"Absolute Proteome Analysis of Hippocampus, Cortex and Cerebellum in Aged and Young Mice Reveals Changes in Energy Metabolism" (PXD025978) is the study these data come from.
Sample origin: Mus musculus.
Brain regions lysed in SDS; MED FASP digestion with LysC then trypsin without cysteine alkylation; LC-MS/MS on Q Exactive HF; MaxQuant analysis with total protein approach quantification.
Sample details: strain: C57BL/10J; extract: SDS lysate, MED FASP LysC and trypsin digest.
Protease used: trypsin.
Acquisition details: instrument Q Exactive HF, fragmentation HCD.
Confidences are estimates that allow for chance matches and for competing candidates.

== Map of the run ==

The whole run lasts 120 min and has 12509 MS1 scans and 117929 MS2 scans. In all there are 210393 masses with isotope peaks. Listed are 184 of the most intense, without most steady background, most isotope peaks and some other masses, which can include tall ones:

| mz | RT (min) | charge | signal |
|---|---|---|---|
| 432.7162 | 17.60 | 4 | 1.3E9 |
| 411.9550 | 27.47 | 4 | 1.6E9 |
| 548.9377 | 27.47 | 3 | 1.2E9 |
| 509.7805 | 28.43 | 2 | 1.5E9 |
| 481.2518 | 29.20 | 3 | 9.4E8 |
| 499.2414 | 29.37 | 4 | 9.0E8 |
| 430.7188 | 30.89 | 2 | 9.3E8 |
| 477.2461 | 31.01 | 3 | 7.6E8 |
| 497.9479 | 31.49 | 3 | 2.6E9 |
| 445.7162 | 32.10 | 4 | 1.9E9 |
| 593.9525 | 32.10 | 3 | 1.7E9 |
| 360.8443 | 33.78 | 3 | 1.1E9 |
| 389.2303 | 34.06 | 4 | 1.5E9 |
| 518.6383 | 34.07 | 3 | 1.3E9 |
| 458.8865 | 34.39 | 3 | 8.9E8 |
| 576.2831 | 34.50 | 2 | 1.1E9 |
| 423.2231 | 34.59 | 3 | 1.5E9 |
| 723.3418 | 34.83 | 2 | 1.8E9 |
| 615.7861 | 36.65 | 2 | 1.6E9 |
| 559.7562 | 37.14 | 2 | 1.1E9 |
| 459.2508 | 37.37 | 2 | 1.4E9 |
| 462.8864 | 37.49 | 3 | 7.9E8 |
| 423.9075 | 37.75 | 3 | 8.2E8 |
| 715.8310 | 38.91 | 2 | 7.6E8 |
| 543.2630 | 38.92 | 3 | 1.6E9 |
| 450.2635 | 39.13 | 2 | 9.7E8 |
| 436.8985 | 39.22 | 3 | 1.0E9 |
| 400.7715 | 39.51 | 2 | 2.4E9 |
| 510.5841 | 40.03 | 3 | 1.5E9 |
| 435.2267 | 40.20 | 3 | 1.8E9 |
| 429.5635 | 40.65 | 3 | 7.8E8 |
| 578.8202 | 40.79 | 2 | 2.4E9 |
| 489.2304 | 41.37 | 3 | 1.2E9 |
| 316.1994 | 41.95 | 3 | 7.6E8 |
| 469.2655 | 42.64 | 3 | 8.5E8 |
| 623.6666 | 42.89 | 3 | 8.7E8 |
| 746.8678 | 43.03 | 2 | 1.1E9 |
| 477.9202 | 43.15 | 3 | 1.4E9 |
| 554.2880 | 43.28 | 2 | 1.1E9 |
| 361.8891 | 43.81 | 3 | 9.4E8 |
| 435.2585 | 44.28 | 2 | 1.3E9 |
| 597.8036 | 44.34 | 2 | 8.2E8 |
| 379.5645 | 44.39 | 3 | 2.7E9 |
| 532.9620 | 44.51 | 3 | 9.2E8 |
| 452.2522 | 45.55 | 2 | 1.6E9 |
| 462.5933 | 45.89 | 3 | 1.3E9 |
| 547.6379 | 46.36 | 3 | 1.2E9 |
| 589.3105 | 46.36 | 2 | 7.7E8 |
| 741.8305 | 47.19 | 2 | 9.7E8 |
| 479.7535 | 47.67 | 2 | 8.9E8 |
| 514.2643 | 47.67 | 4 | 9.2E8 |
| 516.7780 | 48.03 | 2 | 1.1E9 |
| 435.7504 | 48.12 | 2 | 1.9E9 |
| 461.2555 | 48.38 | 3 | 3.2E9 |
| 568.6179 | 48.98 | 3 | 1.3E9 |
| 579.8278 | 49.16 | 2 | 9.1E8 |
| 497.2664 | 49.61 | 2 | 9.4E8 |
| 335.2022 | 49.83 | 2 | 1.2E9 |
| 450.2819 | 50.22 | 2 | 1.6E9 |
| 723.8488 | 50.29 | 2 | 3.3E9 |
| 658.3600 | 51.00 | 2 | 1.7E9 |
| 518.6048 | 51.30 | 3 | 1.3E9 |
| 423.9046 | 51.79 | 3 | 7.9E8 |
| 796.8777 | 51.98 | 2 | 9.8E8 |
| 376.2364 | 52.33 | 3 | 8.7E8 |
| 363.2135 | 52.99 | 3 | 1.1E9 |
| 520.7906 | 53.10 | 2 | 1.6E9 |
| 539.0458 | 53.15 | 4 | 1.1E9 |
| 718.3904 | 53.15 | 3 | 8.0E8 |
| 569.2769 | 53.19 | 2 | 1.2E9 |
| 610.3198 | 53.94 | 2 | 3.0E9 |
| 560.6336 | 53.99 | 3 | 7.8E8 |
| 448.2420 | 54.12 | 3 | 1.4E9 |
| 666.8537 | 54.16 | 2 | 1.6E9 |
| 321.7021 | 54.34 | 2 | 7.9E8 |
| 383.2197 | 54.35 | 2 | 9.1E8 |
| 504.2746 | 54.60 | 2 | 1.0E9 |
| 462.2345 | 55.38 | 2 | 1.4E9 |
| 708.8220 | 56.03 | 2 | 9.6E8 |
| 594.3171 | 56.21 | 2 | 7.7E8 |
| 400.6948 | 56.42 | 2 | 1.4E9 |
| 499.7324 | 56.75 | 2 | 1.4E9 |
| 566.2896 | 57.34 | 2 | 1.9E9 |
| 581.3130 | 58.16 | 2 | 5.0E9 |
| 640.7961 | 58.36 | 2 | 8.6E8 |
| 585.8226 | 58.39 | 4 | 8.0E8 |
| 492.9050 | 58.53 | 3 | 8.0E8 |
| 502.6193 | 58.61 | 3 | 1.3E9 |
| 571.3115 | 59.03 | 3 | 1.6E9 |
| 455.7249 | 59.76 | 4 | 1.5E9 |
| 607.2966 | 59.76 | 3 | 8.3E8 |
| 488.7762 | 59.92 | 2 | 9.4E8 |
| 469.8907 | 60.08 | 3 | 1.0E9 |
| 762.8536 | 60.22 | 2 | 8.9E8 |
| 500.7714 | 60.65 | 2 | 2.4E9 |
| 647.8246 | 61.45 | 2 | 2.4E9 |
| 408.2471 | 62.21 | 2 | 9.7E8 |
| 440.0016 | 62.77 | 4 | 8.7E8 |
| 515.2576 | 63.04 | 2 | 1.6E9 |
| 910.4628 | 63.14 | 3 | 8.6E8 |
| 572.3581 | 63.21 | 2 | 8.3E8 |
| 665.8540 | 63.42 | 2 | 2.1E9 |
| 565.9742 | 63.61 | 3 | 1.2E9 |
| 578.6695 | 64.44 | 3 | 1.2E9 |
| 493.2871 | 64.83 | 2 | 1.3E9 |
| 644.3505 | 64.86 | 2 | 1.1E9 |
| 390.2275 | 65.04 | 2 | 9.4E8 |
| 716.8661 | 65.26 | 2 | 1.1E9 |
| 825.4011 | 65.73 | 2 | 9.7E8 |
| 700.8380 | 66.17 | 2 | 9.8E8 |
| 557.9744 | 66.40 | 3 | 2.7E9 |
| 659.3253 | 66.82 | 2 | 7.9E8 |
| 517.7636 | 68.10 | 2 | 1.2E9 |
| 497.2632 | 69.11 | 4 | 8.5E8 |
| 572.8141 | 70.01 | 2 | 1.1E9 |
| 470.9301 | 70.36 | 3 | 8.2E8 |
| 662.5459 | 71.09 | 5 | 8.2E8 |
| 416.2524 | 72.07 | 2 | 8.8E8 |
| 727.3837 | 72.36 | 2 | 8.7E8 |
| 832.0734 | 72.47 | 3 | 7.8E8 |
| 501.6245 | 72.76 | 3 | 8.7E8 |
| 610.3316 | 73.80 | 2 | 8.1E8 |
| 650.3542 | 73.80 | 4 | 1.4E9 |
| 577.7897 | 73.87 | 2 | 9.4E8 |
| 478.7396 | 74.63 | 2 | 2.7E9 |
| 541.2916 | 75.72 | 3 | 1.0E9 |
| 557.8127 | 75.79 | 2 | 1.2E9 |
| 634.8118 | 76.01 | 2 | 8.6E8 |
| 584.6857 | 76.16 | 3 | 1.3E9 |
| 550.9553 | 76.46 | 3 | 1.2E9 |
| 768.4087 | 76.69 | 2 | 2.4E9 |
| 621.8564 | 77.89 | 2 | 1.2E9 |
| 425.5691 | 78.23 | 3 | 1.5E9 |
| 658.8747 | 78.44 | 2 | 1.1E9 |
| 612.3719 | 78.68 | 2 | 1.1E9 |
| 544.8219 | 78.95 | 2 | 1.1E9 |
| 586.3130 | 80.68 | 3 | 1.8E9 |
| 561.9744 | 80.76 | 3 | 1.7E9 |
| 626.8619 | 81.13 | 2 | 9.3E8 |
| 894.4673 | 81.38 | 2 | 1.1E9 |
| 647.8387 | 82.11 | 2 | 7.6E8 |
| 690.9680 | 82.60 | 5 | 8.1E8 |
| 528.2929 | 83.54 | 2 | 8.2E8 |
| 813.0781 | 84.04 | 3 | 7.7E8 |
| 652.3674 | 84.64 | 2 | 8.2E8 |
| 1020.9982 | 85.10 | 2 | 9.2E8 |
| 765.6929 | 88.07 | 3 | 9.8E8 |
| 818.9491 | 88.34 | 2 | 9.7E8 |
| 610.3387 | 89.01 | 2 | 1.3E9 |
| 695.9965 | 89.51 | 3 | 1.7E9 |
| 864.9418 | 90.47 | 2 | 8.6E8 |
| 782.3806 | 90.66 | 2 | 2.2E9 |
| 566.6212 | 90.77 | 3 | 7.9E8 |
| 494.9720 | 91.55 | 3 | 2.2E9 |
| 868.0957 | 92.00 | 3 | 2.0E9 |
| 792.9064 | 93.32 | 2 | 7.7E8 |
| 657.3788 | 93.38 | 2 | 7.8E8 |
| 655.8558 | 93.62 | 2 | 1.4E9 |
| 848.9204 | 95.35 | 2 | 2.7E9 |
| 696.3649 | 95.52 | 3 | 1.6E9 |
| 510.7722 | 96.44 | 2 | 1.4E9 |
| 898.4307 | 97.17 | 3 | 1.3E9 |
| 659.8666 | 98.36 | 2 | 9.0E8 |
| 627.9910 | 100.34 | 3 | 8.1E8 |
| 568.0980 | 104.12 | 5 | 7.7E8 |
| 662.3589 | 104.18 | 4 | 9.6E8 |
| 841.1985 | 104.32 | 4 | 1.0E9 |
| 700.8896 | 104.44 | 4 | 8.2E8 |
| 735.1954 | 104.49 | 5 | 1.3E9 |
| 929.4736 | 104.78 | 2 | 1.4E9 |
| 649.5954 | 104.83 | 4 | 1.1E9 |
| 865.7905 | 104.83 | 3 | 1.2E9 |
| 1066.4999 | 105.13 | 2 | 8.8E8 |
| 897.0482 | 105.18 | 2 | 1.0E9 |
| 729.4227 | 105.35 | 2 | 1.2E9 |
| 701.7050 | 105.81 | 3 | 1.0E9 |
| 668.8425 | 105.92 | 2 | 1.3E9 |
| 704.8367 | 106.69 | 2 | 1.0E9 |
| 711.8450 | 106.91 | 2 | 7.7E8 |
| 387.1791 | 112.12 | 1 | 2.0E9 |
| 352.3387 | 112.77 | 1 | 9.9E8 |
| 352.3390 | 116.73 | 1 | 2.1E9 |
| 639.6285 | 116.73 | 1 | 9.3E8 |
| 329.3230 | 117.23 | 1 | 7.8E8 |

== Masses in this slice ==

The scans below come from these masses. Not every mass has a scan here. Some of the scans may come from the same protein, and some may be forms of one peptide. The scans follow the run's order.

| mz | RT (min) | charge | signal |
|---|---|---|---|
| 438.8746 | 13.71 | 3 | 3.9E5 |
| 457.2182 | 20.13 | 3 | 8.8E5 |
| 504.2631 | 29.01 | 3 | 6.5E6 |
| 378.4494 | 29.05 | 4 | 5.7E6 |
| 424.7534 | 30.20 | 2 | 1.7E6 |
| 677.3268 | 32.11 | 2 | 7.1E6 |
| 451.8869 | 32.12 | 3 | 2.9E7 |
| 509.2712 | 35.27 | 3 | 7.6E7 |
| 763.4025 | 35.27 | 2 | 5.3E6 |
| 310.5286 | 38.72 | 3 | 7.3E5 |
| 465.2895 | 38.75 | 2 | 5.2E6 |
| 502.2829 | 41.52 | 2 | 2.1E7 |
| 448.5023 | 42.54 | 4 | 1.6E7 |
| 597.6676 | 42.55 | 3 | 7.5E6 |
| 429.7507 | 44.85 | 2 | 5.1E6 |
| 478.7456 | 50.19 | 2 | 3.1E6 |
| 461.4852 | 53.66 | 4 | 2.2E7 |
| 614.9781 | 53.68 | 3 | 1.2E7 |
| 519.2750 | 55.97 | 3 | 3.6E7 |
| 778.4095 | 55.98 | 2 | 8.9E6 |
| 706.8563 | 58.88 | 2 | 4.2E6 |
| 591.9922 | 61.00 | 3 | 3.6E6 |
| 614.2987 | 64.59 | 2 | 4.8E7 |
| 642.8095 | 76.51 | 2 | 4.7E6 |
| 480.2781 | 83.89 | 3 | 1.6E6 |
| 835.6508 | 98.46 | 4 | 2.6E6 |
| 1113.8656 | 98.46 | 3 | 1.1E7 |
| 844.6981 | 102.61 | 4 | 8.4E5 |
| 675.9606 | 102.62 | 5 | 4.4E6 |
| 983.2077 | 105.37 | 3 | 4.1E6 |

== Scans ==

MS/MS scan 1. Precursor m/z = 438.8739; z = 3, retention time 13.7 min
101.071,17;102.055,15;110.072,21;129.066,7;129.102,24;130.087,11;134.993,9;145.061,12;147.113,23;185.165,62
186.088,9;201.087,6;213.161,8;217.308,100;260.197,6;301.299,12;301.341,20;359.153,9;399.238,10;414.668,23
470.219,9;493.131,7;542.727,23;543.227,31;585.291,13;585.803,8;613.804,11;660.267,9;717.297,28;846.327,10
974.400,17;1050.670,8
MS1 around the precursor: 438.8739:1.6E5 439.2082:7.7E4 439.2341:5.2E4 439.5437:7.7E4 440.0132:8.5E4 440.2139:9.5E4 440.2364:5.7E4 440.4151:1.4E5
Top hit: LVQGAEGGCHSEK, probability 0.99
Source protein: Protein HID1 (Hid1, Q8R1F6)
Peak labels:
185.17,a_2
543.23,y_11-NH3^2
717.30,y_7
129.10,y_1-H2O
542.73,y_11-H2O^2
414.67,y_8-H2O^2
147.11,y_1
110.07,immonium H
101.07,immonium Q
974.40,y_10
102.06,immonium E
130.09,y_1-NH3
846.33,y_8
186.09,QG internal
359.15,y_7^2
660.27,y_6
213.16,b_2
129.07,GA internal
201.09,AE internal

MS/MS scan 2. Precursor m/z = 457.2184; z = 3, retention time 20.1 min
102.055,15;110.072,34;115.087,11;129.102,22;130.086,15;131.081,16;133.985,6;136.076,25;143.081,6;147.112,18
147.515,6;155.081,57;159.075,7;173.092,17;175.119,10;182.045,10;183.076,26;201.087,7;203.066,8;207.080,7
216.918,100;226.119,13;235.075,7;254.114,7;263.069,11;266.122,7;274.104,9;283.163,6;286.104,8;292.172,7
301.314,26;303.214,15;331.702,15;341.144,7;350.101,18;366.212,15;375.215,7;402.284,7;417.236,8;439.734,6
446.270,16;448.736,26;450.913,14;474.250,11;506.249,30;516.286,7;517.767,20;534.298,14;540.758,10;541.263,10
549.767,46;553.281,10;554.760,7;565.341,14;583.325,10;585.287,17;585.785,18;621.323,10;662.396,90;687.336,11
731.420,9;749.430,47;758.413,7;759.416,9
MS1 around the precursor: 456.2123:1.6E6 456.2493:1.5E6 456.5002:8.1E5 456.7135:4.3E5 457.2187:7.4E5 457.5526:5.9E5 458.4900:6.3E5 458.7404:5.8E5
Top hit: EAASDM[+15.9949]SPYVRK, probability 0.99
Source protein: AP-3 complex subunit beta-2 (Ap3b2, Q9JME5)
Peak labels:
662.40,y_5
749.43,y_6
549.77,y_9^2
506.25,y_8^2
183.08,b_2-H2O
448.74,y_7^2
136.08,immonium Y
129.10,y_1-H2O
517.77,y_9-CH4SO^2
147.11,y_1
350.10,SDM[+15.9949] internal
585.79,y_10^2 13C
173.09,a_2
585.29,y_10^2
131.08,AS-CO internal
130.09,y_1-NH3
303.21,y_2
366.21,y_6-H2O^2
102.06,a_1
331.70,y_5^2
565.34,y_4
474.25,y_8-CH4SO^2
115.09,AA-CO internal
263.07,DM[+15.9949] internal
553.28,y_10-CH4SO^2
541.26,y_9-H2O^2 13C
540.76,y_9-H2O^2
731.42,y_6-H2O
274.10,ASD internal
203.07,SD internal
402.28,y_3
201.09,b_2
207.08,M[+15.9949]S-CO internal
254.11,b_3-H2O
375.22,y_6^2
341.14,b_4-H2O
235.08,M[+15.9949]S internal
159.08,AS internal
143.08,AA internal
439.73,y_7-H2O^2

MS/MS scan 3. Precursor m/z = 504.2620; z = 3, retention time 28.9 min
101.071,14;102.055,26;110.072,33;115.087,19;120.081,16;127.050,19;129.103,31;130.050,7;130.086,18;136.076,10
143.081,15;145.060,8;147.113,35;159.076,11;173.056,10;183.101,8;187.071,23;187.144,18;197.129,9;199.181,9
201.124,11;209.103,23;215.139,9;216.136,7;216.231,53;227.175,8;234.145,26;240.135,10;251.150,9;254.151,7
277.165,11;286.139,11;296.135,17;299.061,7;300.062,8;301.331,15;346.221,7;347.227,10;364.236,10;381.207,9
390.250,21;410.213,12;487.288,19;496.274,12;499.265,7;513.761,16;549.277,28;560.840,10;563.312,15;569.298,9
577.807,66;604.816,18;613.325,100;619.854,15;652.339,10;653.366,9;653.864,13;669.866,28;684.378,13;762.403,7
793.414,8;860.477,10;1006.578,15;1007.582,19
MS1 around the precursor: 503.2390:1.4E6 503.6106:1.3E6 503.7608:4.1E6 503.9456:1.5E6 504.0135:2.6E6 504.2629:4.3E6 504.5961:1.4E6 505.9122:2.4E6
Top hit: GDLAYNYRGPRTK, probability 0.90
Source protein: Protein disulfide-isomerase TMX3 (Tmx3, Q8BXZ1)
Peak labels:
613.33,y_10^2
577.81,y_9^2
147.11,y_1
129.10,y_1-H2O
669.87,y_11^2
130.09,y_1-NH3
604.82,y_10-NH3^2
496.27,y_8^2
286.14,b_3
860.48,y_7-NH3
136.08,immonium Y
173.06,b_2
569.30,y_9-NH3^2
145.06,a_2

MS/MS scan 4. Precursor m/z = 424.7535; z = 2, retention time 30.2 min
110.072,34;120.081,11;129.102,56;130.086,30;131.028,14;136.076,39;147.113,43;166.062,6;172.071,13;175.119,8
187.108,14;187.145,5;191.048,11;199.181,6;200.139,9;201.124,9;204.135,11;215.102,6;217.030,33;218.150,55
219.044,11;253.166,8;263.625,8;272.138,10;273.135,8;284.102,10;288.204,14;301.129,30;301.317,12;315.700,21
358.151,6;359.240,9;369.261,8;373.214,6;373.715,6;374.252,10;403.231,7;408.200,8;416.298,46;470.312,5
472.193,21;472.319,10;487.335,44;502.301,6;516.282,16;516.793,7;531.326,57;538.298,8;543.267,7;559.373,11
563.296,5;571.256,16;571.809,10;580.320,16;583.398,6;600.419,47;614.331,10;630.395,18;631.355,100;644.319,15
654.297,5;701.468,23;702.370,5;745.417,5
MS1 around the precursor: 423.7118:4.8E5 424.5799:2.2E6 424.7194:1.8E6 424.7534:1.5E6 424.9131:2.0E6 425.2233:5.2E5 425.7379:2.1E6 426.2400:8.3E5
Top hit: RIVFDAK, probability 0.75
Source protein: Protein disulfide-isomerase TMX3 (Tmx3, Q8BXZ1), if the peptide is right
Peak labels:
631.36,b_5
129.10,y_1-H2O
218.15,y_2
147.11,y_1
130.09,y_1-NH3
120.08,immonium F
614.33,b_5-NH3
200.14,y_2-H2O
201.12,y_2-NH3
369.26,b_3
253.17,b_2-NH3
Apparently also in the isolation window: YHGNVTLLRAK, 3+, precursor 424.58. Ions: b_2 301.13, b_3 358.15, y_3 374.25, b_4 472.19, y_4 487.34, y_5 600.42, y_6 701.47

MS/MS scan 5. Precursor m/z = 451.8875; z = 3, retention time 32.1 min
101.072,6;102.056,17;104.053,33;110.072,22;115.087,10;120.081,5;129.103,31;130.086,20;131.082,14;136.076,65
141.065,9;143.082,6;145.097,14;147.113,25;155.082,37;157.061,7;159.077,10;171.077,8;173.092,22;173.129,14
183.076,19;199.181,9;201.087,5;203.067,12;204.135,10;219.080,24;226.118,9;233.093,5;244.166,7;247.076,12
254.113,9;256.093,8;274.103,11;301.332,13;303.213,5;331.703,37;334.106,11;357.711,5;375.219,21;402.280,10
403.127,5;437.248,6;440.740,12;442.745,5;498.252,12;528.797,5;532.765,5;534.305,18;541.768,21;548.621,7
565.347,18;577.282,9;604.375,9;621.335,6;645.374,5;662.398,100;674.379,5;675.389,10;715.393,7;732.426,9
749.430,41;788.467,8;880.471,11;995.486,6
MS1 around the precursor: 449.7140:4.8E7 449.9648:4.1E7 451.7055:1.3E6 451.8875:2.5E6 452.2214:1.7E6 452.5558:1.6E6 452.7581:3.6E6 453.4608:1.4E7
Relative to scan 2, this peptide measures about 15.99 Da lighter. Shared peaks include scan 2's y_1, y_2, y_3, y_4, y_5, y_5^2, y_6 and y_6^2. Moved by the same mass, divided by the ion's charge: scan 2's y_7^2 to 440.74, y_8^2 to 498.25, y_9^2 to 541.77, y_10^2 to 577.28.
Top hit: EAASDMSPYVRK, probability 0.99
Source protein: AP-3 complex subunit beta-2 (Ap3b2, Q9JME5)
Peak labels:
662.40,y_5
136.08,immonium Y
749.43,y_6
331.70,y_5^2
104.05,immonium M
129.10,y_1-H2O
147.11,y_1
219.08,MS internal
173.09,a_2
375.22,y_6^2
541.77,y_9^2
130.09,y_1-NH3
183.08,b_2-H2O
565.35,y_4
102.06,a_1
131.08,AS-CO internal
203.07,SD internal
498.25,y_8^2
247.08,DM internal
440.74,y_7^2
334.11,SDM internal
274.10,ASD internal
880.47,y_7
402.28,y_3
159.08,AS internal
115.09,AA-CO internal
254.11,b_3-H2O
577.28,y_10^2
141.07,AS-H2O internal
256.09,ASD-H2O internal
143.08,AA internal
303.21,y_2
532.77,y_9-H2O^2
645.37,y_5-NH3
201.09,b_2

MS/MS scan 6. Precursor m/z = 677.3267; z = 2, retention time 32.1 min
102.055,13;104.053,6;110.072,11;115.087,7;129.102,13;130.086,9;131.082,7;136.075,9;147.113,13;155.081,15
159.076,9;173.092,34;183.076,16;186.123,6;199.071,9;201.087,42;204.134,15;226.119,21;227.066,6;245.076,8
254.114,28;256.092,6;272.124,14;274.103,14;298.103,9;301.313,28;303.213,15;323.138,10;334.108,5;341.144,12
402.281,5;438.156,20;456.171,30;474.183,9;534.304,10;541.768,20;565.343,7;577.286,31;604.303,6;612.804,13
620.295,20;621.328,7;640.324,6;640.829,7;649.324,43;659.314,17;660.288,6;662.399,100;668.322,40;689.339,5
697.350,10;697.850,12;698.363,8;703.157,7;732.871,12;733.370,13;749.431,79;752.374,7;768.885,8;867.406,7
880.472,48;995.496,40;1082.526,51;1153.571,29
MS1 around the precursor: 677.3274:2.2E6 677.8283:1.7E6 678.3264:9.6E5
The same neutral mass as scan 5, in a different charge state and at about the same time. Recurring here: scan 5's y_2, y_3, y_4, y_5, y_6, y_7, y_9^2 and y_10^2.
Top hit: EAASDMSPYVRK, probability 0.99
Source protein: AP-3 complex subunit beta-2 (Ap3b2, Q9JME5)
Peak labels:
662.40,y_5
749.43,y_6
1082.53,y_9
880.47,y_7
201.09,b_2
995.50,y_8
668.32,prec-H2O^2
173.09,a_2
577.29,y_10^2
456.17,b_5-H2O
1153.57,y_10
254.11,b_3-H2O
541.77,y_9^2
183.08,b_2-H2O
303.21,y_2
274.10,ASD internal
272.12,b_3
102.06,a_1
612.80,y_11^2
129.10,y_1-H2O
147.11,y_1
341.14,b_4-H2O
474.18,b_5
130.09,y_1-NH3
136.08,immonium Y
159.08,AS internal
131.08,AS-CO internal
565.34,y_4
104.05,immonium M
256.09,ASD-H2O internal
402.28,y_3
334.11,SDM internal

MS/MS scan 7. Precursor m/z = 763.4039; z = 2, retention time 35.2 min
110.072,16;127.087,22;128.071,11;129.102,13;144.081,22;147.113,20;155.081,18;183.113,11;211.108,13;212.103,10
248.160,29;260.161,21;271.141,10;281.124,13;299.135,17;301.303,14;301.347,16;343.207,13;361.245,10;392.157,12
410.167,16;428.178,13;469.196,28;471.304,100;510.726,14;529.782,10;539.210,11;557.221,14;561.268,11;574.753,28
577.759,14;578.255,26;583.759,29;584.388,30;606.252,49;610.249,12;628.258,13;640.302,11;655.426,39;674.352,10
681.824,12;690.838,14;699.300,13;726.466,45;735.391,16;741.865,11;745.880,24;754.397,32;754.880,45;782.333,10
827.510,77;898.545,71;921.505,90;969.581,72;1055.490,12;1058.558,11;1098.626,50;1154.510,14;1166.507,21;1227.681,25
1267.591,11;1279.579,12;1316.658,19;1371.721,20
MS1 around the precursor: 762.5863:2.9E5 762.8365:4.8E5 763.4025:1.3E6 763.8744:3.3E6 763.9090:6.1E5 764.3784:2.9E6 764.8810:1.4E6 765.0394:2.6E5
Top hit: GPGSEEAATAALPARK, probability 0.99
Source protein: AP-3 complex subunit beta-2 (Ap3b2, Q9JME5)
Peak labels:
471.30,y_4
827.51,y_8
969.58,y_10
898.55,y_9
1098.63,y_11
726.47,y_7
655.43,y_6
754.40,prec-H2O^2
584.39,y_5
1227.68,y_12
127.09,a_2
1371.72,y_14
147.11,y_1
155.08,b_2
299.14,b_4
410.17,b_5-H2O
557.22,b_6
281.12,b_4-H2O
699.30,b_8
129.10,y_1-H2O
428.18,b_5
628.26,b_7
610.25,b_7-H2O
539.21,b_6-H2O
271.14,a_4
782.33,b_9-H2O
212.10,b_3

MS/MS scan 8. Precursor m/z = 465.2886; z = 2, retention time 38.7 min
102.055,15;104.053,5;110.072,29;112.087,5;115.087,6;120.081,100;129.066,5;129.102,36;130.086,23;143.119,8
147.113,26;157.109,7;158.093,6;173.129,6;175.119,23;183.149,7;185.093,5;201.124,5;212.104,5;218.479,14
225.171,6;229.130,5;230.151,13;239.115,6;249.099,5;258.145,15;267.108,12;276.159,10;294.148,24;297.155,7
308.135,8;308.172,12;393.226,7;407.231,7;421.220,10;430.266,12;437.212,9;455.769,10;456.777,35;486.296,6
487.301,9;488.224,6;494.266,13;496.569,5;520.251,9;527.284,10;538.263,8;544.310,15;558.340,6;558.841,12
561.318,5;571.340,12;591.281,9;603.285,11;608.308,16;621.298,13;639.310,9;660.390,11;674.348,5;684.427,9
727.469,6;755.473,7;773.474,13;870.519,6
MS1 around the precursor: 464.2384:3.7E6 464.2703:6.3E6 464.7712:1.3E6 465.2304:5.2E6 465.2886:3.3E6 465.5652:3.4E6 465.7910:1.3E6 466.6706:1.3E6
Top hit: RIVAMIAR, probability 0.99
Source protein: AP-3 complex subunit beta-2 (Ap3b2, Q9JME5)
Peak labels:
456.78,prec-NH3^2
175.12,y_1
773.47,y_7
571.34,b_5
660.39,y_6
684.43,b_6
755.47,b_7
157.11,y_1-H2O
727.47,a_7
158.09,y_1-NH3
112.09,immonium R-NH3
229.13,y_2-NH3
561.32,y_5
104.05,immonium M

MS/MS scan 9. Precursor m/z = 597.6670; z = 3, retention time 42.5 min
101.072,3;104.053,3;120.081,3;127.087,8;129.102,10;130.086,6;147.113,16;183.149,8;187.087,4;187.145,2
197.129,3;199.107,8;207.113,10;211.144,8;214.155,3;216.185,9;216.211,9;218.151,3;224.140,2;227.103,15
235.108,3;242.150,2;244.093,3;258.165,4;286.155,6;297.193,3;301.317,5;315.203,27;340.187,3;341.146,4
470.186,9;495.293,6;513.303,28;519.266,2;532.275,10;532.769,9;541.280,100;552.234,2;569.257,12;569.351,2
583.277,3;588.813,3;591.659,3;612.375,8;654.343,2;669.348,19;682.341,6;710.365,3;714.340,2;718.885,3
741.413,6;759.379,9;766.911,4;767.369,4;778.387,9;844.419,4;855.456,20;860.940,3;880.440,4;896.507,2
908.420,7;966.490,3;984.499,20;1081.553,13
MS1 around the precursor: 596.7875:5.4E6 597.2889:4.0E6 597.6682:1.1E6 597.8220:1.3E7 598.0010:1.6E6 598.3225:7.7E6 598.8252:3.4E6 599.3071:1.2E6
Top hit: QLIVPSEQGGALSRHAK, probability 0.90
Source protein: AP-3 complex subunit beta-2 (Ap3b2, Q9JME5)
Peak labels:
669.35,y_13^2
147.11,y_1
129.10,y_1-H2O
130.09,y_1-NH3
766.91,y_15-NH3^2
710.37,y_14-NH3^2
214.16,a_2
591.66,prec-H2O^3
101.07,a_1
218.15,y_2
896.51,y_9
242.15,b_2
224.14,b_2-H2O

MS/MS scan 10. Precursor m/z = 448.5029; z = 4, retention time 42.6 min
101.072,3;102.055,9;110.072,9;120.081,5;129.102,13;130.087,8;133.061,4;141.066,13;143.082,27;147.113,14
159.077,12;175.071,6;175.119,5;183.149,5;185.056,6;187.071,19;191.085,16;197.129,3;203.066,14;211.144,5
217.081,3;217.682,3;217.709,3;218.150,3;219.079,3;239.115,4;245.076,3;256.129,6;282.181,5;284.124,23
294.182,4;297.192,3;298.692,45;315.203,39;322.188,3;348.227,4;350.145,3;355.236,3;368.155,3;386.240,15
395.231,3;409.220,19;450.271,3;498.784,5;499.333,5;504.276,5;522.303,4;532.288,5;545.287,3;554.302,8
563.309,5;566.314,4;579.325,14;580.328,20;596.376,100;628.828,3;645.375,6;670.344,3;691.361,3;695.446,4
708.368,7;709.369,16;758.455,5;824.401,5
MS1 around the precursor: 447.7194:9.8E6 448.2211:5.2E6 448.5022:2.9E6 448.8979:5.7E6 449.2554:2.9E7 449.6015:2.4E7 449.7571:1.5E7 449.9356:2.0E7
Top hit: QLIVPSEQGGALSRHAK, probability 0.60
Source protein: AP-3 complex subunit beta-2 (Ap3b2, Q9JME5), if the peptide is right
Peak labels:
580.33,y_5-H2O
147.11,y_1
129.10,y_1-H2O
102.06,immonium E
110.07,immonium H
130.09,y_1-NH3
504.28,y_10-NH3^2
101.07,a_1
355.24,b_3
218.15,y_2
Apparently also in the isolation window: ADEGISFR, 2+, precursor 447.72. Ions: y_1 175.12, b_2 187.07, y_2 322.19, y_3 409.22, y_4 522.30, y_5 579.33, y_6 708.37

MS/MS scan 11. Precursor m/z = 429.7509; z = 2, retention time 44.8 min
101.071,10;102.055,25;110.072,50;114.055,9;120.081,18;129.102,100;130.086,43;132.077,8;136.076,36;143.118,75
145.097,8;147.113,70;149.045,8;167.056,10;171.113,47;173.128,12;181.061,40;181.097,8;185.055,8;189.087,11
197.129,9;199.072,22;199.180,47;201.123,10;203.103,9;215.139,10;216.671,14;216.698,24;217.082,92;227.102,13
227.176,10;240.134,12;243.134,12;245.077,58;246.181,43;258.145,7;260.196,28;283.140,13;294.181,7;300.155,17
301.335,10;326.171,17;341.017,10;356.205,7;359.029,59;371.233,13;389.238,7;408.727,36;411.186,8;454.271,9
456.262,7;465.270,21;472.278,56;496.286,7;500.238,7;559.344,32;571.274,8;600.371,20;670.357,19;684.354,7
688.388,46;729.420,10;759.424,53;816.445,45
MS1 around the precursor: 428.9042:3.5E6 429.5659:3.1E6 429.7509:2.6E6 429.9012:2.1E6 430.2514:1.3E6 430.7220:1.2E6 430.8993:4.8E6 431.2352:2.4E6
Top hit: VAEGLELK, probability 0.99
Source protein: Delta(14)-sterol reductase TM7SF2 (Tm7sf2, Q71KT5)
Peak labels:
129.10,y_1-H2O
143.12,a_2
147.11,y_1
759.42,y_7
171.11,b_2
688.39,y_6
130.09,y_1-NH3
559.34,y_5
260.20,y_2
102.06,immonium E
300.16,b_3
371.23,y_3-H2O
389.24,y_3

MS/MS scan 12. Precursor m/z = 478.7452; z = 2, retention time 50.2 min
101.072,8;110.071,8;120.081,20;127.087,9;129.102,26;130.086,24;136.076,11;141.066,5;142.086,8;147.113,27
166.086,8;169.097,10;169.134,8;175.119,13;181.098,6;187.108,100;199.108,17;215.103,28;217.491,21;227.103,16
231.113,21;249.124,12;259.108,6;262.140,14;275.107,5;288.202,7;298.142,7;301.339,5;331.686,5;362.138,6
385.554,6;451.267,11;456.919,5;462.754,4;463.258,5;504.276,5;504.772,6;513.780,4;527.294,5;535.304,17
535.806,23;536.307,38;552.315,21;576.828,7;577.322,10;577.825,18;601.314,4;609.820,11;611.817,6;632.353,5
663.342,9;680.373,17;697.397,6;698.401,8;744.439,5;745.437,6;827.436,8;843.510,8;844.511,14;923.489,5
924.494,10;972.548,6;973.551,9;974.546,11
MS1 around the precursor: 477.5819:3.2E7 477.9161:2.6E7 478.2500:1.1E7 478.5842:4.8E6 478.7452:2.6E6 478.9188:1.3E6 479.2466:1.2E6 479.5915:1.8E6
Top hit: EFQTYIR, probability 0.99
Source protein: AP-3 complex subunit beta-2 (Ap3b2, Q9JME5)
Peak labels:
552.32,y_4
120.08,immonium F
680.37,y_5
175.12,y_1
249.12,a_2
136.08,immonium Y
451.27,y_3
663.34,y_5-NH3
101.07,immonium Q
827.44,y_6
288.20,y_2
259.11,b_2-H2O
331.69,y_5-H2O^2
Apparently also in the isolation window: DVM[+15.9949]PEVNRVLDK, 3+, precursor 477.58. Ions: y_1 147.11, b_2 215.10, y_2 262.14, b_3 362.14, y_6 744.44, y_7 843.51, y_8 972.55

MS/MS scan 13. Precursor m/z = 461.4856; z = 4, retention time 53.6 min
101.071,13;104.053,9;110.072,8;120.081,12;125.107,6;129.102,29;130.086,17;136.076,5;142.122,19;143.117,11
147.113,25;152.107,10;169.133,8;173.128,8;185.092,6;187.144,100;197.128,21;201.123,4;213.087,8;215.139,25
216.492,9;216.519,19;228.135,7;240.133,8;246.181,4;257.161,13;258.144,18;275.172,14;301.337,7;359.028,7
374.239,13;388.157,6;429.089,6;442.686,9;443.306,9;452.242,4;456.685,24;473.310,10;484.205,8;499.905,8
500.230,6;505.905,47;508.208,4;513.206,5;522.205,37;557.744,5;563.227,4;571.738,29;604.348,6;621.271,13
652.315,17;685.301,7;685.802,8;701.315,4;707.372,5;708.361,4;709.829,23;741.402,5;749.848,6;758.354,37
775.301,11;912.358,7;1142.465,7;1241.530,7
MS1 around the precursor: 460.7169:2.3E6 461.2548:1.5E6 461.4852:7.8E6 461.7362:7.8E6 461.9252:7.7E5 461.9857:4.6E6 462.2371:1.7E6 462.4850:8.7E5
Top hit: LTLPDTCRSDHMVVQK, probability 0.99
Source protein: AP-3 complex subunit beta-2 (Ap3b2, Q9JME5)
Peak labels:
187.14,a_2
505.91,y_13^3
758.35,y_13^2
129.10,y_1-H2O
147.11,y_1
215.14,b_2
709.83,y_12^2
197.13,b_2-H2O
258.14,y_2-NH3
652.32,y_11^2
130.09,y_1-NH3
275.17,y_2
101.07,immonium Q
257.16,y_2-H2O
374.24,y_3
473.31,y_4
104.05,immonium M
213.09,PD internal
110.07,immonium H
228.14,VQ internal
185.09,PD-CO internal
604.35,y_5
749.85,y_13-NH3^2
741.40,y_6
701.32,y_12-NH3^2

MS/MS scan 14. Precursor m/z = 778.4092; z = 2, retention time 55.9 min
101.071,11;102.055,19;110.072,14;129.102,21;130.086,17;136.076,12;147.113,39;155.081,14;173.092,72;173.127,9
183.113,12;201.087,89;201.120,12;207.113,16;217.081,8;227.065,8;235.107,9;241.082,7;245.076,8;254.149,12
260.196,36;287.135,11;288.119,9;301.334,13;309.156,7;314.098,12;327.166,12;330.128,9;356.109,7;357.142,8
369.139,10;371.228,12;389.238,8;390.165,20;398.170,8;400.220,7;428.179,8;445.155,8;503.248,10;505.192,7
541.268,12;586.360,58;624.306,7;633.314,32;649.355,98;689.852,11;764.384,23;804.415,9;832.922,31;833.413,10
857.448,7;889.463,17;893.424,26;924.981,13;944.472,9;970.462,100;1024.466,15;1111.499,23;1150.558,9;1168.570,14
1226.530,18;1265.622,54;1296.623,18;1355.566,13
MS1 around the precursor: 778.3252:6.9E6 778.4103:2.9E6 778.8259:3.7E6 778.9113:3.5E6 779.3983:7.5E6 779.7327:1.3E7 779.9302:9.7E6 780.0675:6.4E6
Top hit: SFYIRSTDPTQIK, probability 0.99
Source protein: AP-3 complex subunit beta-2 (Ap3b2, Q9JME5)
Peak labels:
970.46,b_8
586.36,y_5
147.11,y_1
260.20,y_2
129.10,y_1-H2O
1296.62,b_11
889.46,y_8
130.09,y_1-NH3
207.11,a_2
1168.57,b_10
327.17,PTQ internal
136.08,immonium Y
371.23,y_3-NH3
101.07,immonium Q
1150.56,b_10-H2O
235.11,b_2
398.17,b_3
309.16,PTQ-H2O internal
Apparently also in the isolation window: AEEDSMEDPYELK, 2+, precursor 778.32. Ions: b_2 201.09, b_3 330.13, y_3 389.24, b_4 445.16, y_5 649.36, y_6 764.38, y_7 893.42, y_8 1024.47, y_9 1111.50, y_10 1226.53, y_11 1355.57

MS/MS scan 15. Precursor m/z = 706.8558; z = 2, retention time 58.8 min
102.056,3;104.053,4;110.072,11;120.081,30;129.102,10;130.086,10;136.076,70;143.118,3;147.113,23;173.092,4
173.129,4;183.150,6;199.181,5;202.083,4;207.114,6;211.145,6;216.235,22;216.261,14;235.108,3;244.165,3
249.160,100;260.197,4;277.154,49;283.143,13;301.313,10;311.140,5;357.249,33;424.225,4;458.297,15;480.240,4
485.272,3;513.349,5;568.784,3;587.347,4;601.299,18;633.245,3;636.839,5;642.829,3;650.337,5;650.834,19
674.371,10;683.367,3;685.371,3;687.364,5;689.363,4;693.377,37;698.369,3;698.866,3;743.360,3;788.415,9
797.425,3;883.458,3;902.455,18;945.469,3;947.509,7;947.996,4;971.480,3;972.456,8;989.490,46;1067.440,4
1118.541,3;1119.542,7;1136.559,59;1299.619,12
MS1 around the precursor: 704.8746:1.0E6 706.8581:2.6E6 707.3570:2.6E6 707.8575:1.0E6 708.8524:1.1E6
Top hit: IYFSNNSETPIK, probability 0.99
Source protein: AP-3 complex subunit beta-2 (Ap3b2, Q9JME5)
Peak labels:
249.16,a_2
136.08,immonium Y
1136.56,y_10
277.15,b_2
989.49,y_9
357.25,y_3
120.08,immonium F
147.11,y_1
902.46,y_8
458.30,y_4
283.14,YF-CO internal
1299.62,y_11
129.10,y_1-H2O
130.09,y_1-NH3
674.37,y_6
788.42,y_7
972.46,y_9-NH3
1119.54,y_10-NH3
211.15,PI internal
183.15,PI-CO internal
207.11,FS-CO internal
311.14,YF internal
424.23,b_3
260.20,y_2
202.08,SN internal
971.48,y_9-H2O
235.11,FS internal
1118.54,y_10-H2O
102.06,immonium E
568.78,y_10^2

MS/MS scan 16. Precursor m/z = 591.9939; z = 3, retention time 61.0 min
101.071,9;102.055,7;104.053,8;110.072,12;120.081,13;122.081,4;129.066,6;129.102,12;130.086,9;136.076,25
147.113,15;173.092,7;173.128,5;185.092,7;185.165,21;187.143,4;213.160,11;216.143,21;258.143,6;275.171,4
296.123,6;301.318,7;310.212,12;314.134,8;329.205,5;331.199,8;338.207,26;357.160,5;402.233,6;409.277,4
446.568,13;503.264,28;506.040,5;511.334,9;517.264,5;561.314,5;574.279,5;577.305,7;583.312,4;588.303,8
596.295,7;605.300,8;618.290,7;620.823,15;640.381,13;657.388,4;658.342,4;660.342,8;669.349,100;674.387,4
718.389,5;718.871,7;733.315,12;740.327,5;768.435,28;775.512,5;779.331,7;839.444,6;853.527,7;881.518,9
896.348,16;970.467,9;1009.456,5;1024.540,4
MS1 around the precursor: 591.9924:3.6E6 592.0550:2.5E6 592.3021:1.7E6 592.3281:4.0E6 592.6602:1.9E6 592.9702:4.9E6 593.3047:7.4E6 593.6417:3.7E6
Top hit: [-17.0265]-QLIVPSEQGGALSRHAK, probability 0.90
Source protein: AP-3 complex subunit beta-2 (Ap3b2, Q9JME5)
Peak labels:
669.35,y_13^2
338.21,b_3
147.11,y_1
620.82,y_12^2
110.07,immonium H
310.21,a_3
129.10,y_1-H2O
101.07,immonium Q
130.09,y_1-NH3
660.34,y_13-H2O^2
314.13,PSE internal
102.06,immonium E
577.31,y_11^2
296.12,PSE-H2O internal
Apparently also in the isolation window: IRLQEQIYDDPMQK, 3+, precursor 592.97. Ions: y_2 275.17, y_4 503.26, b_4 511.33, y_5 618.29, b_5 640.38, y_6 733.32, b_6 768.44, b_7 881.52

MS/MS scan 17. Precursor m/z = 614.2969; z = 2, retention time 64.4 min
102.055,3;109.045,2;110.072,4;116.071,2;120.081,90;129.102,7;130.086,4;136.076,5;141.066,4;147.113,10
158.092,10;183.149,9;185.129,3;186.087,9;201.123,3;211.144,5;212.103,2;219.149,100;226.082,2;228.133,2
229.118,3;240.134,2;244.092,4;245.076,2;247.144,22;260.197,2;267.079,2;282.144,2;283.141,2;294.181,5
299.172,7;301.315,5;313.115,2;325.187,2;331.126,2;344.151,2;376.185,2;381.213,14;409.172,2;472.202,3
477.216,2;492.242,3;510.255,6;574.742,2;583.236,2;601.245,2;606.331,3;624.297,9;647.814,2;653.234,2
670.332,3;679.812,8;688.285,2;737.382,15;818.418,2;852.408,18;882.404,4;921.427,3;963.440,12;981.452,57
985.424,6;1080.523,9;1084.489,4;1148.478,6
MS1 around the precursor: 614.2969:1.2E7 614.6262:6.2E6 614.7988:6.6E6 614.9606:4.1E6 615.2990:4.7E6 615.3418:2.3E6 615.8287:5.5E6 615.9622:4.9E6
Top hit: FVEDLNESFK, probability 0.99
Source protein: Protein disulfide-isomerase TMX3 (Tmx3, Q8BXZ1)
Peak labels:
219.15,a_2
120.08,immonium F
981.45,y_8
247.14,b_2
852.41,y_7
737.38,y_6
381.21,y_3
963.44,y_8-H2O
147.11,y_1
624.30,y_5
1080.52,y_9
129.10,y_1-H2O
510.26,y_4
294.18,y_2
130.09,y_1-NH3
244.09,NE internal
201.12,VE-CO internal
102.06,immonium E
229.12,VE internal
492.24,y_4-H2O
472.20,EDLN internal
228.13,LN internal
245.08,ED internal
376.19,b_3
313.12,NES-H2O internal
331.13,NES internal
226.08,NE-H2O internal

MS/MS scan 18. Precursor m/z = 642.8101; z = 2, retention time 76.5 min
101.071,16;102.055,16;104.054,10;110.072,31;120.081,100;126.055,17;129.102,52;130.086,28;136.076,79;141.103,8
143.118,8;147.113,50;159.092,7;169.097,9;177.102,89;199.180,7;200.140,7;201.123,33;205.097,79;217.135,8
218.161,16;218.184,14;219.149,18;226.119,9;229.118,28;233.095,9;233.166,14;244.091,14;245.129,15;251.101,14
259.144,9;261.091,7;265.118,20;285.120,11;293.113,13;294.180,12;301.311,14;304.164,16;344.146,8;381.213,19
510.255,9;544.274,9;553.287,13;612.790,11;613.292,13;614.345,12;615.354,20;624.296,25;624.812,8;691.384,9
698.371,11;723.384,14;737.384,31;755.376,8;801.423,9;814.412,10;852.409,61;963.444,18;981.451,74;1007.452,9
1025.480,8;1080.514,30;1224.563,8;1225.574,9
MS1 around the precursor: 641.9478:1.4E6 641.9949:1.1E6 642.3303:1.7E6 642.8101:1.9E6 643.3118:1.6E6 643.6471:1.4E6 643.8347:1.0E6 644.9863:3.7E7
Against scan 17, this peptide measures about 57.03 Da heavier. Recurring here: that scan's y_2, y_3, y_4, y_5, y_6, y_7, y_8 and y_9. Moved by the same mass: scan 17's b_2 to 304.16 (b_3 here).
Top hit: GFVEDLNESFK, probability 0.99
Source protein: Protein disulfide-isomerase TMX3 (Tmx3, Q8BXZ1)
Peak labels:
120.08,immonium F
177.10,a_2
205.10,b_2
981.45,y_8
852.41,y_7
129.10,y_1-H2O
147.11,y_1
201.12,VE-CO internal
737.38,y_6
1080.51,y_9
130.09,y_1-NH3
229.12,VE internal
624.30,y_5
381.21,y_3
963.44,y_8-H2O
102.06,immonium E
304.16,b_3
244.09,NE internal
294.18,y_2
510.26,y_4
344.15,VED internal

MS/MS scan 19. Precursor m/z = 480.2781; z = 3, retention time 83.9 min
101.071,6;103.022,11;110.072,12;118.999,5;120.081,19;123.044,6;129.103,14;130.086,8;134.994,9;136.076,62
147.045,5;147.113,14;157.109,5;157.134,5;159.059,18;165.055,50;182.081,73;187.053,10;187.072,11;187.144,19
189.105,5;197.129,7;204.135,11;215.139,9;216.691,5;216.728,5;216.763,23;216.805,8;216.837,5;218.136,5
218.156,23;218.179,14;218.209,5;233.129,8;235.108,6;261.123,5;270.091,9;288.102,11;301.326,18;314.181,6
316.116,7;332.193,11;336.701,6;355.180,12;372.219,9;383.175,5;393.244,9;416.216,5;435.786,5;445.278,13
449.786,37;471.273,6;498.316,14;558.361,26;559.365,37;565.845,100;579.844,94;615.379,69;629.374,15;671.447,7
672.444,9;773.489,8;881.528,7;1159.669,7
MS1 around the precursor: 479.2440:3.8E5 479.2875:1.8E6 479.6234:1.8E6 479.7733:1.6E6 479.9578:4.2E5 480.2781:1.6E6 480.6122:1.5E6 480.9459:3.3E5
Top hit: RVPYRIIPYVY, probability 0.99
Source protein: Delta(14)-sterol reductase TM7SF2 (Tm7sf2, Q71KT5)
Peak labels:
579.84,b_9^2
182.08,y_1
136.08,immonium Y
449.79,b_7^2
120.08,b_2-NH3^2
629.37,b_10^2
498.32,b_8^2
393.24,b_6^2
881.53,b_7-NH3
336.70,b_5^2

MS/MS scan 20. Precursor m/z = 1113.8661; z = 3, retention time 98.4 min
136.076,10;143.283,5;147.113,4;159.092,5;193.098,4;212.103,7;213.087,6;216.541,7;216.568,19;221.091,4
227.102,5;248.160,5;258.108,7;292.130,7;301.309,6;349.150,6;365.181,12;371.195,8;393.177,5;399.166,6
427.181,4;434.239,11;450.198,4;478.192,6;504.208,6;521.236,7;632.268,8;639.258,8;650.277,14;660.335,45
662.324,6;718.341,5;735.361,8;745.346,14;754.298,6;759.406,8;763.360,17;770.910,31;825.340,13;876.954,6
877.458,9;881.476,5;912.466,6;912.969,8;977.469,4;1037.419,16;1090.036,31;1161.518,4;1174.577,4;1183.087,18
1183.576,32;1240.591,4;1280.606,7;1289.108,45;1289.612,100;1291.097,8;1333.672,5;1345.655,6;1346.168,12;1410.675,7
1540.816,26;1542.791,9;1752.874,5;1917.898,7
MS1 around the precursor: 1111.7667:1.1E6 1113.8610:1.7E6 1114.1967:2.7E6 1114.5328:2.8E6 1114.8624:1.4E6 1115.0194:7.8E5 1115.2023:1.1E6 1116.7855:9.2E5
Top hit: ATGYQELPDWPEEAPDPSVRNVEVPEWTK, probability 0.99
Source protein: AP-3 complex subunit beta-2 (Ap3b2, Q9JME5)
Peak labels:
1289.61,y_22^2 13C
660.34,y_5
1289.11,y_22^2
770.91,y_13^2
1090.04,y_19^2
1540.82,y_13
1183.09,y_20^2
763.36,b_7
745.35,b_7-H2O
650.28,b_6
1346.17,y_23^2 13C
365.18,a_4
434.24,y_3
136.08,immonium Y
877.46,y_15^2 13C
912.97,y_16^2 13C
759.41,y_6
632.27,b_6-H2O
1291.10,b_23^2
735.36,a_7
371.20,y_6-H2O^2
639.26,PEEAPD internal
258.11,QE internal
212.10,b_3-H2O
1280.61,y_22-NH3^2
292.13,YQ internal
521.24,b_5
504.21,b_5-NH3
754.30,PDWPEE internal
876.95,y_15^2
478.19,GYQE internal
399.17,PDW internal
912.47,y_16^2
349.15,GYQ internal
213.09,PD internal
1345.66,y_23^2
159.09,immonium W
248.16,y_2
1752.87,y_15
227.10,PE internal
393.18,b_4
450.20,TGYQ internal
221.09,GY internal
1161.52,b_10
147.11,y_1
1240.59,y_21^2
193.10,GY-CO internal
427.18,PEEA internal

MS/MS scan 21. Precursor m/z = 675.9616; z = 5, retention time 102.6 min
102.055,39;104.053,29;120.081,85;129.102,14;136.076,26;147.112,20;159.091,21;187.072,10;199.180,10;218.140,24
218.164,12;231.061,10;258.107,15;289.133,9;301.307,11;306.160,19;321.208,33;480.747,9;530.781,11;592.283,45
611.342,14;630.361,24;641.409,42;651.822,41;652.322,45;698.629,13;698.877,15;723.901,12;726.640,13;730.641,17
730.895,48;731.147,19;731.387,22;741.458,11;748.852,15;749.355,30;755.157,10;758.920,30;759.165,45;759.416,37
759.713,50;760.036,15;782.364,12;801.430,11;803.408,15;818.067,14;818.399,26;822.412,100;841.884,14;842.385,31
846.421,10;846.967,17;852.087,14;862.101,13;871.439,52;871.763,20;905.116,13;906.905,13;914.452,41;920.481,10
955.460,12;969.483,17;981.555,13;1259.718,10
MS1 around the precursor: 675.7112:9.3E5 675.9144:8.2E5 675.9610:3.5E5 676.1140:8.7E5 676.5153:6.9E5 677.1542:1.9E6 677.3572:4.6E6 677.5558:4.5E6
Top hit: DDIIEFAHRVSGALIRPLPSQQMFDHVRK, probability 0.60
Source protein: Protein disulfide-isomerase TMX3 (Tmx3, Q8BXZ1), if the peptide is right
Peak labels:
120.08,immonium F
914.45,y_7-H2O
102.06,immonium E
104.05,immonium M
147.11,y_1
129.10,y_1-H2O
530.78,y_8^2
801.43,y_6
231.06,b_2

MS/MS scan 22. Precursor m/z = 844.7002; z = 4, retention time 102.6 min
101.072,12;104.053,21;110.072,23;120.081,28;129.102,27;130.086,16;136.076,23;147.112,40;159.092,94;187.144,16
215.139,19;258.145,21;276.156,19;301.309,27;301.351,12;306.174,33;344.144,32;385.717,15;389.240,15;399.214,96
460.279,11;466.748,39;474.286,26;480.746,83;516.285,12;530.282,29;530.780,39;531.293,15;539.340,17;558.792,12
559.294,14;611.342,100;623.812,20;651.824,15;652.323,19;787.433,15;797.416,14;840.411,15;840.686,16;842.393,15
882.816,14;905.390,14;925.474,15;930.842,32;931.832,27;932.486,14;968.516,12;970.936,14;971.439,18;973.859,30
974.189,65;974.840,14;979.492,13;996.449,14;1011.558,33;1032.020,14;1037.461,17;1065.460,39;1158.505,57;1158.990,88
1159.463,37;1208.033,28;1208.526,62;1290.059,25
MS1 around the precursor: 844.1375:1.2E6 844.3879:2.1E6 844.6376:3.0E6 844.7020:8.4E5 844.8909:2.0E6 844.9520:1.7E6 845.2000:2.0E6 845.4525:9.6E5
Top hit: DDIIEFAHRVSGALIRPLPSQQMFDHVRK, probability 0.90
Source protein: Protein disulfide-isomerase TMX3 (Tmx3, Q8BXZ1)
Peak labels:
974.19,y_25^3 13C
147.11,y_1
466.75,y_7^2
530.78,y_8^2
1011.56,y_26^3
930.84,y_24^3
344.14,b_3
973.86,y_25^3
120.08,immonium F
129.10,y_1-H2O
110.07,immonium H
104.05,immonium M
539.34,y_4
130.09,y_1-NH3
932.49,y_7
101.07,immonium Q
Apparently also in the isolation window: RAFVHWYVGEGMEEGEFSEAREDMAALEK, 4+, precursor 844.14. Ions: y_2 276.16, y_3 389.24, y_4 460.28, b_4 474.29, b_5 611.34

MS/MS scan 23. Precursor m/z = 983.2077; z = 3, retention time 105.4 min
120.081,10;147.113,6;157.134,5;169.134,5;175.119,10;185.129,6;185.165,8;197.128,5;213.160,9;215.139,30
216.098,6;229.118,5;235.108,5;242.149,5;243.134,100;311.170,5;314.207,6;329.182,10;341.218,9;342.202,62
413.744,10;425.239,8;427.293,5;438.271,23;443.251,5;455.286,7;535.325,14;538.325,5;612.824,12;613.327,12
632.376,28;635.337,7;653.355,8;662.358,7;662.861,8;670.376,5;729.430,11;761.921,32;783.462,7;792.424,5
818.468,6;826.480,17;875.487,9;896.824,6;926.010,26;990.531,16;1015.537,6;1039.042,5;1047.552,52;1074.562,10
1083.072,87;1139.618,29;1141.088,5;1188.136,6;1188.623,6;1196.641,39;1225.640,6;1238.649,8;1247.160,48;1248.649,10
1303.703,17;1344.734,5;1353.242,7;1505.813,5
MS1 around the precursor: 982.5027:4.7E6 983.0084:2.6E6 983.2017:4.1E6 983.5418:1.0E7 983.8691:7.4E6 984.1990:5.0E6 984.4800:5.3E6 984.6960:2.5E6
Top hit: LEVLTNLANETNIPTVLREFQTYIR, probability 0.90
Source protein: AP-3 complex subunit beta-2 (Ap3b2, Q9JME5)
Peak labels:
243.13,b_2
1083.07,y_18^2
342.20,b_3
1047.55,y_17^2
1247.16,y_21^2
1196.64,y_20^2
761.92,y_12^2
215.14,a_2
1139.62,y_19^2
926.01,y_15^2
1303.70,y_22^2
990.53,y_16^2
120.08,immonium F
329.18,LTN internal
175.12,y_1
1074.56,y_18-NH3^2
213.16,VL internal
875.49,y_14^2
185.17,VL-CO internal
1238.65,y_21-NH3^2
653.36,b_6-NH3
662.36,y_5-H2O
783.46,b_7
455.29,b_4
1353.24,y_23^2
216.10,TN internal
185.13,LA internal
314.21,a_3
818.47,y_13^2
427.29,a_4
670.38,b_6
443.25,EVLT internal
229.12,EV internal
1039.04,y_17-NH3^2
311.17,LTN-H2O internal
538.33,b_5-H2O
157.13,LA-CO internal

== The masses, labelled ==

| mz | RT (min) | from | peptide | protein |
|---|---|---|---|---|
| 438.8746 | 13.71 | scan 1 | LVQGAEGGCHSEK | Hid1 |
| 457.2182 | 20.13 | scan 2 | EAASDM[+15.9949]SPYVRK | Ap3b2 |
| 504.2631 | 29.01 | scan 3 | GDLAYNYRGPRTK | Tmx3 |
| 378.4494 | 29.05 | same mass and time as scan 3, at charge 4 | GDLAYNYRGPRTK | Tmx3 |
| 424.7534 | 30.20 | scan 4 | RIVFDAK (uncertain) | Tmx3, if the peptide is right |
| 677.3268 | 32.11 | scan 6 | EAASDMSPYVRK | Ap3b2 |
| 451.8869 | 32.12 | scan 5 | EAASDMSPYVRK | Ap3b2 |
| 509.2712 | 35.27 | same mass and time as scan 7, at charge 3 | GPGSEEAATAALPARK | Ap3b2 |
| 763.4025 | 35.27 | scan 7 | GPGSEEAATAALPARK | Ap3b2 |
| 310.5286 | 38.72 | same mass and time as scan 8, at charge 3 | RIVAMIAR | Ap3b2 |
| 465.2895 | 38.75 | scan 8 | RIVAMIAR | Ap3b2 |
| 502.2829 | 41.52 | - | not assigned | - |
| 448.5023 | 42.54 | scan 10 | QLIVPSEQGGALSRHAK (uncertain) | Ap3b2, if the peptide is right |
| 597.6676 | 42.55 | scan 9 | QLIVPSEQGGALSRHAK | Ap3b2 |
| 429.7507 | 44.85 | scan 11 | VAEGLELK | Tm7sf2 |
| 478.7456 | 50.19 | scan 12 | EFQTYIR | Ap3b2 |
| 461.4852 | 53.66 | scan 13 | LTLPDTCRSDHMVVQK | Ap3b2 |
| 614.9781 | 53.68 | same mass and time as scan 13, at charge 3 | LTLPDTCRSDHMVVQK | Ap3b2 |
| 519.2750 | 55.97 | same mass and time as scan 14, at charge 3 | SFYIRSTDPTQIK | Ap3b2 |
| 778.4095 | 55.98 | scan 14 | SFYIRSTDPTQIK | Ap3b2 |
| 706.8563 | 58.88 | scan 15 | IYFSNNSETPIK | Ap3b2 |
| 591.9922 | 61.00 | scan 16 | [-17.0265]-QLIVPSEQGGALSRHAK | Ap3b2 |
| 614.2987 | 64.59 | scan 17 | FVEDLNESFK | Tmx3 |
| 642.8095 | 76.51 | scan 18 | GFVEDLNESFK | Tmx3 |
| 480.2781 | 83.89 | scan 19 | RVPYRIIPYVY | Tm7sf2 |
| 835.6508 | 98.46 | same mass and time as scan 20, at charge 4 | ATGYQELPDWPEEAPDPSVRNVEVPEWTK | Ap3b2 |
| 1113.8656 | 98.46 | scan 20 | ATGYQELPDWPEEAPDPSVRNVEVPEWTK | Ap3b2 |
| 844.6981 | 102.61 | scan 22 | DDIIEFAHRVSGALIRPLPSQQMFDHVRK | Tmx3 |
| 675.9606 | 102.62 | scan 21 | DDIIEFAHRVSGALIRPLPSQQMFDHVRK (uncertain) | Tmx3, if the peptide is right |
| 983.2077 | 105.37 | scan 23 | LEVLTNLANETNIPTVLREFQTYIR | Ap3b2 |

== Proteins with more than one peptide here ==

- Scans 2, 5, 6, 7, 8, 9, 12, 13, 14, 15, 16, 20 and 23: 10 peptides of AP-3 complex subunit beta-2 (Ap3b2, Q9JME5). These scans cover residues 60-67, 152-163, 279-294, 379-391, 395-419, 584-600, 635-663, 893-904 and 999-1014 of its 1082 residues. Scan 10 may belong here too.
- Scans 3, 17, 18 and 22: 4 peptides of Protein disulfide-isomerase TMX3 (Tmx3, Q8BXZ1). These scans cover residues 29-39 and 110-151 of its 456 residues. Scans 4 and 21 may belong here too.
- Scans 11 and 19: 2 peptides of Delta(14)-sterol reductase TM7SF2 (Tm7sf2, Q71KT5). These scans cover residues 84-91 and 408-418 of its 418 residues.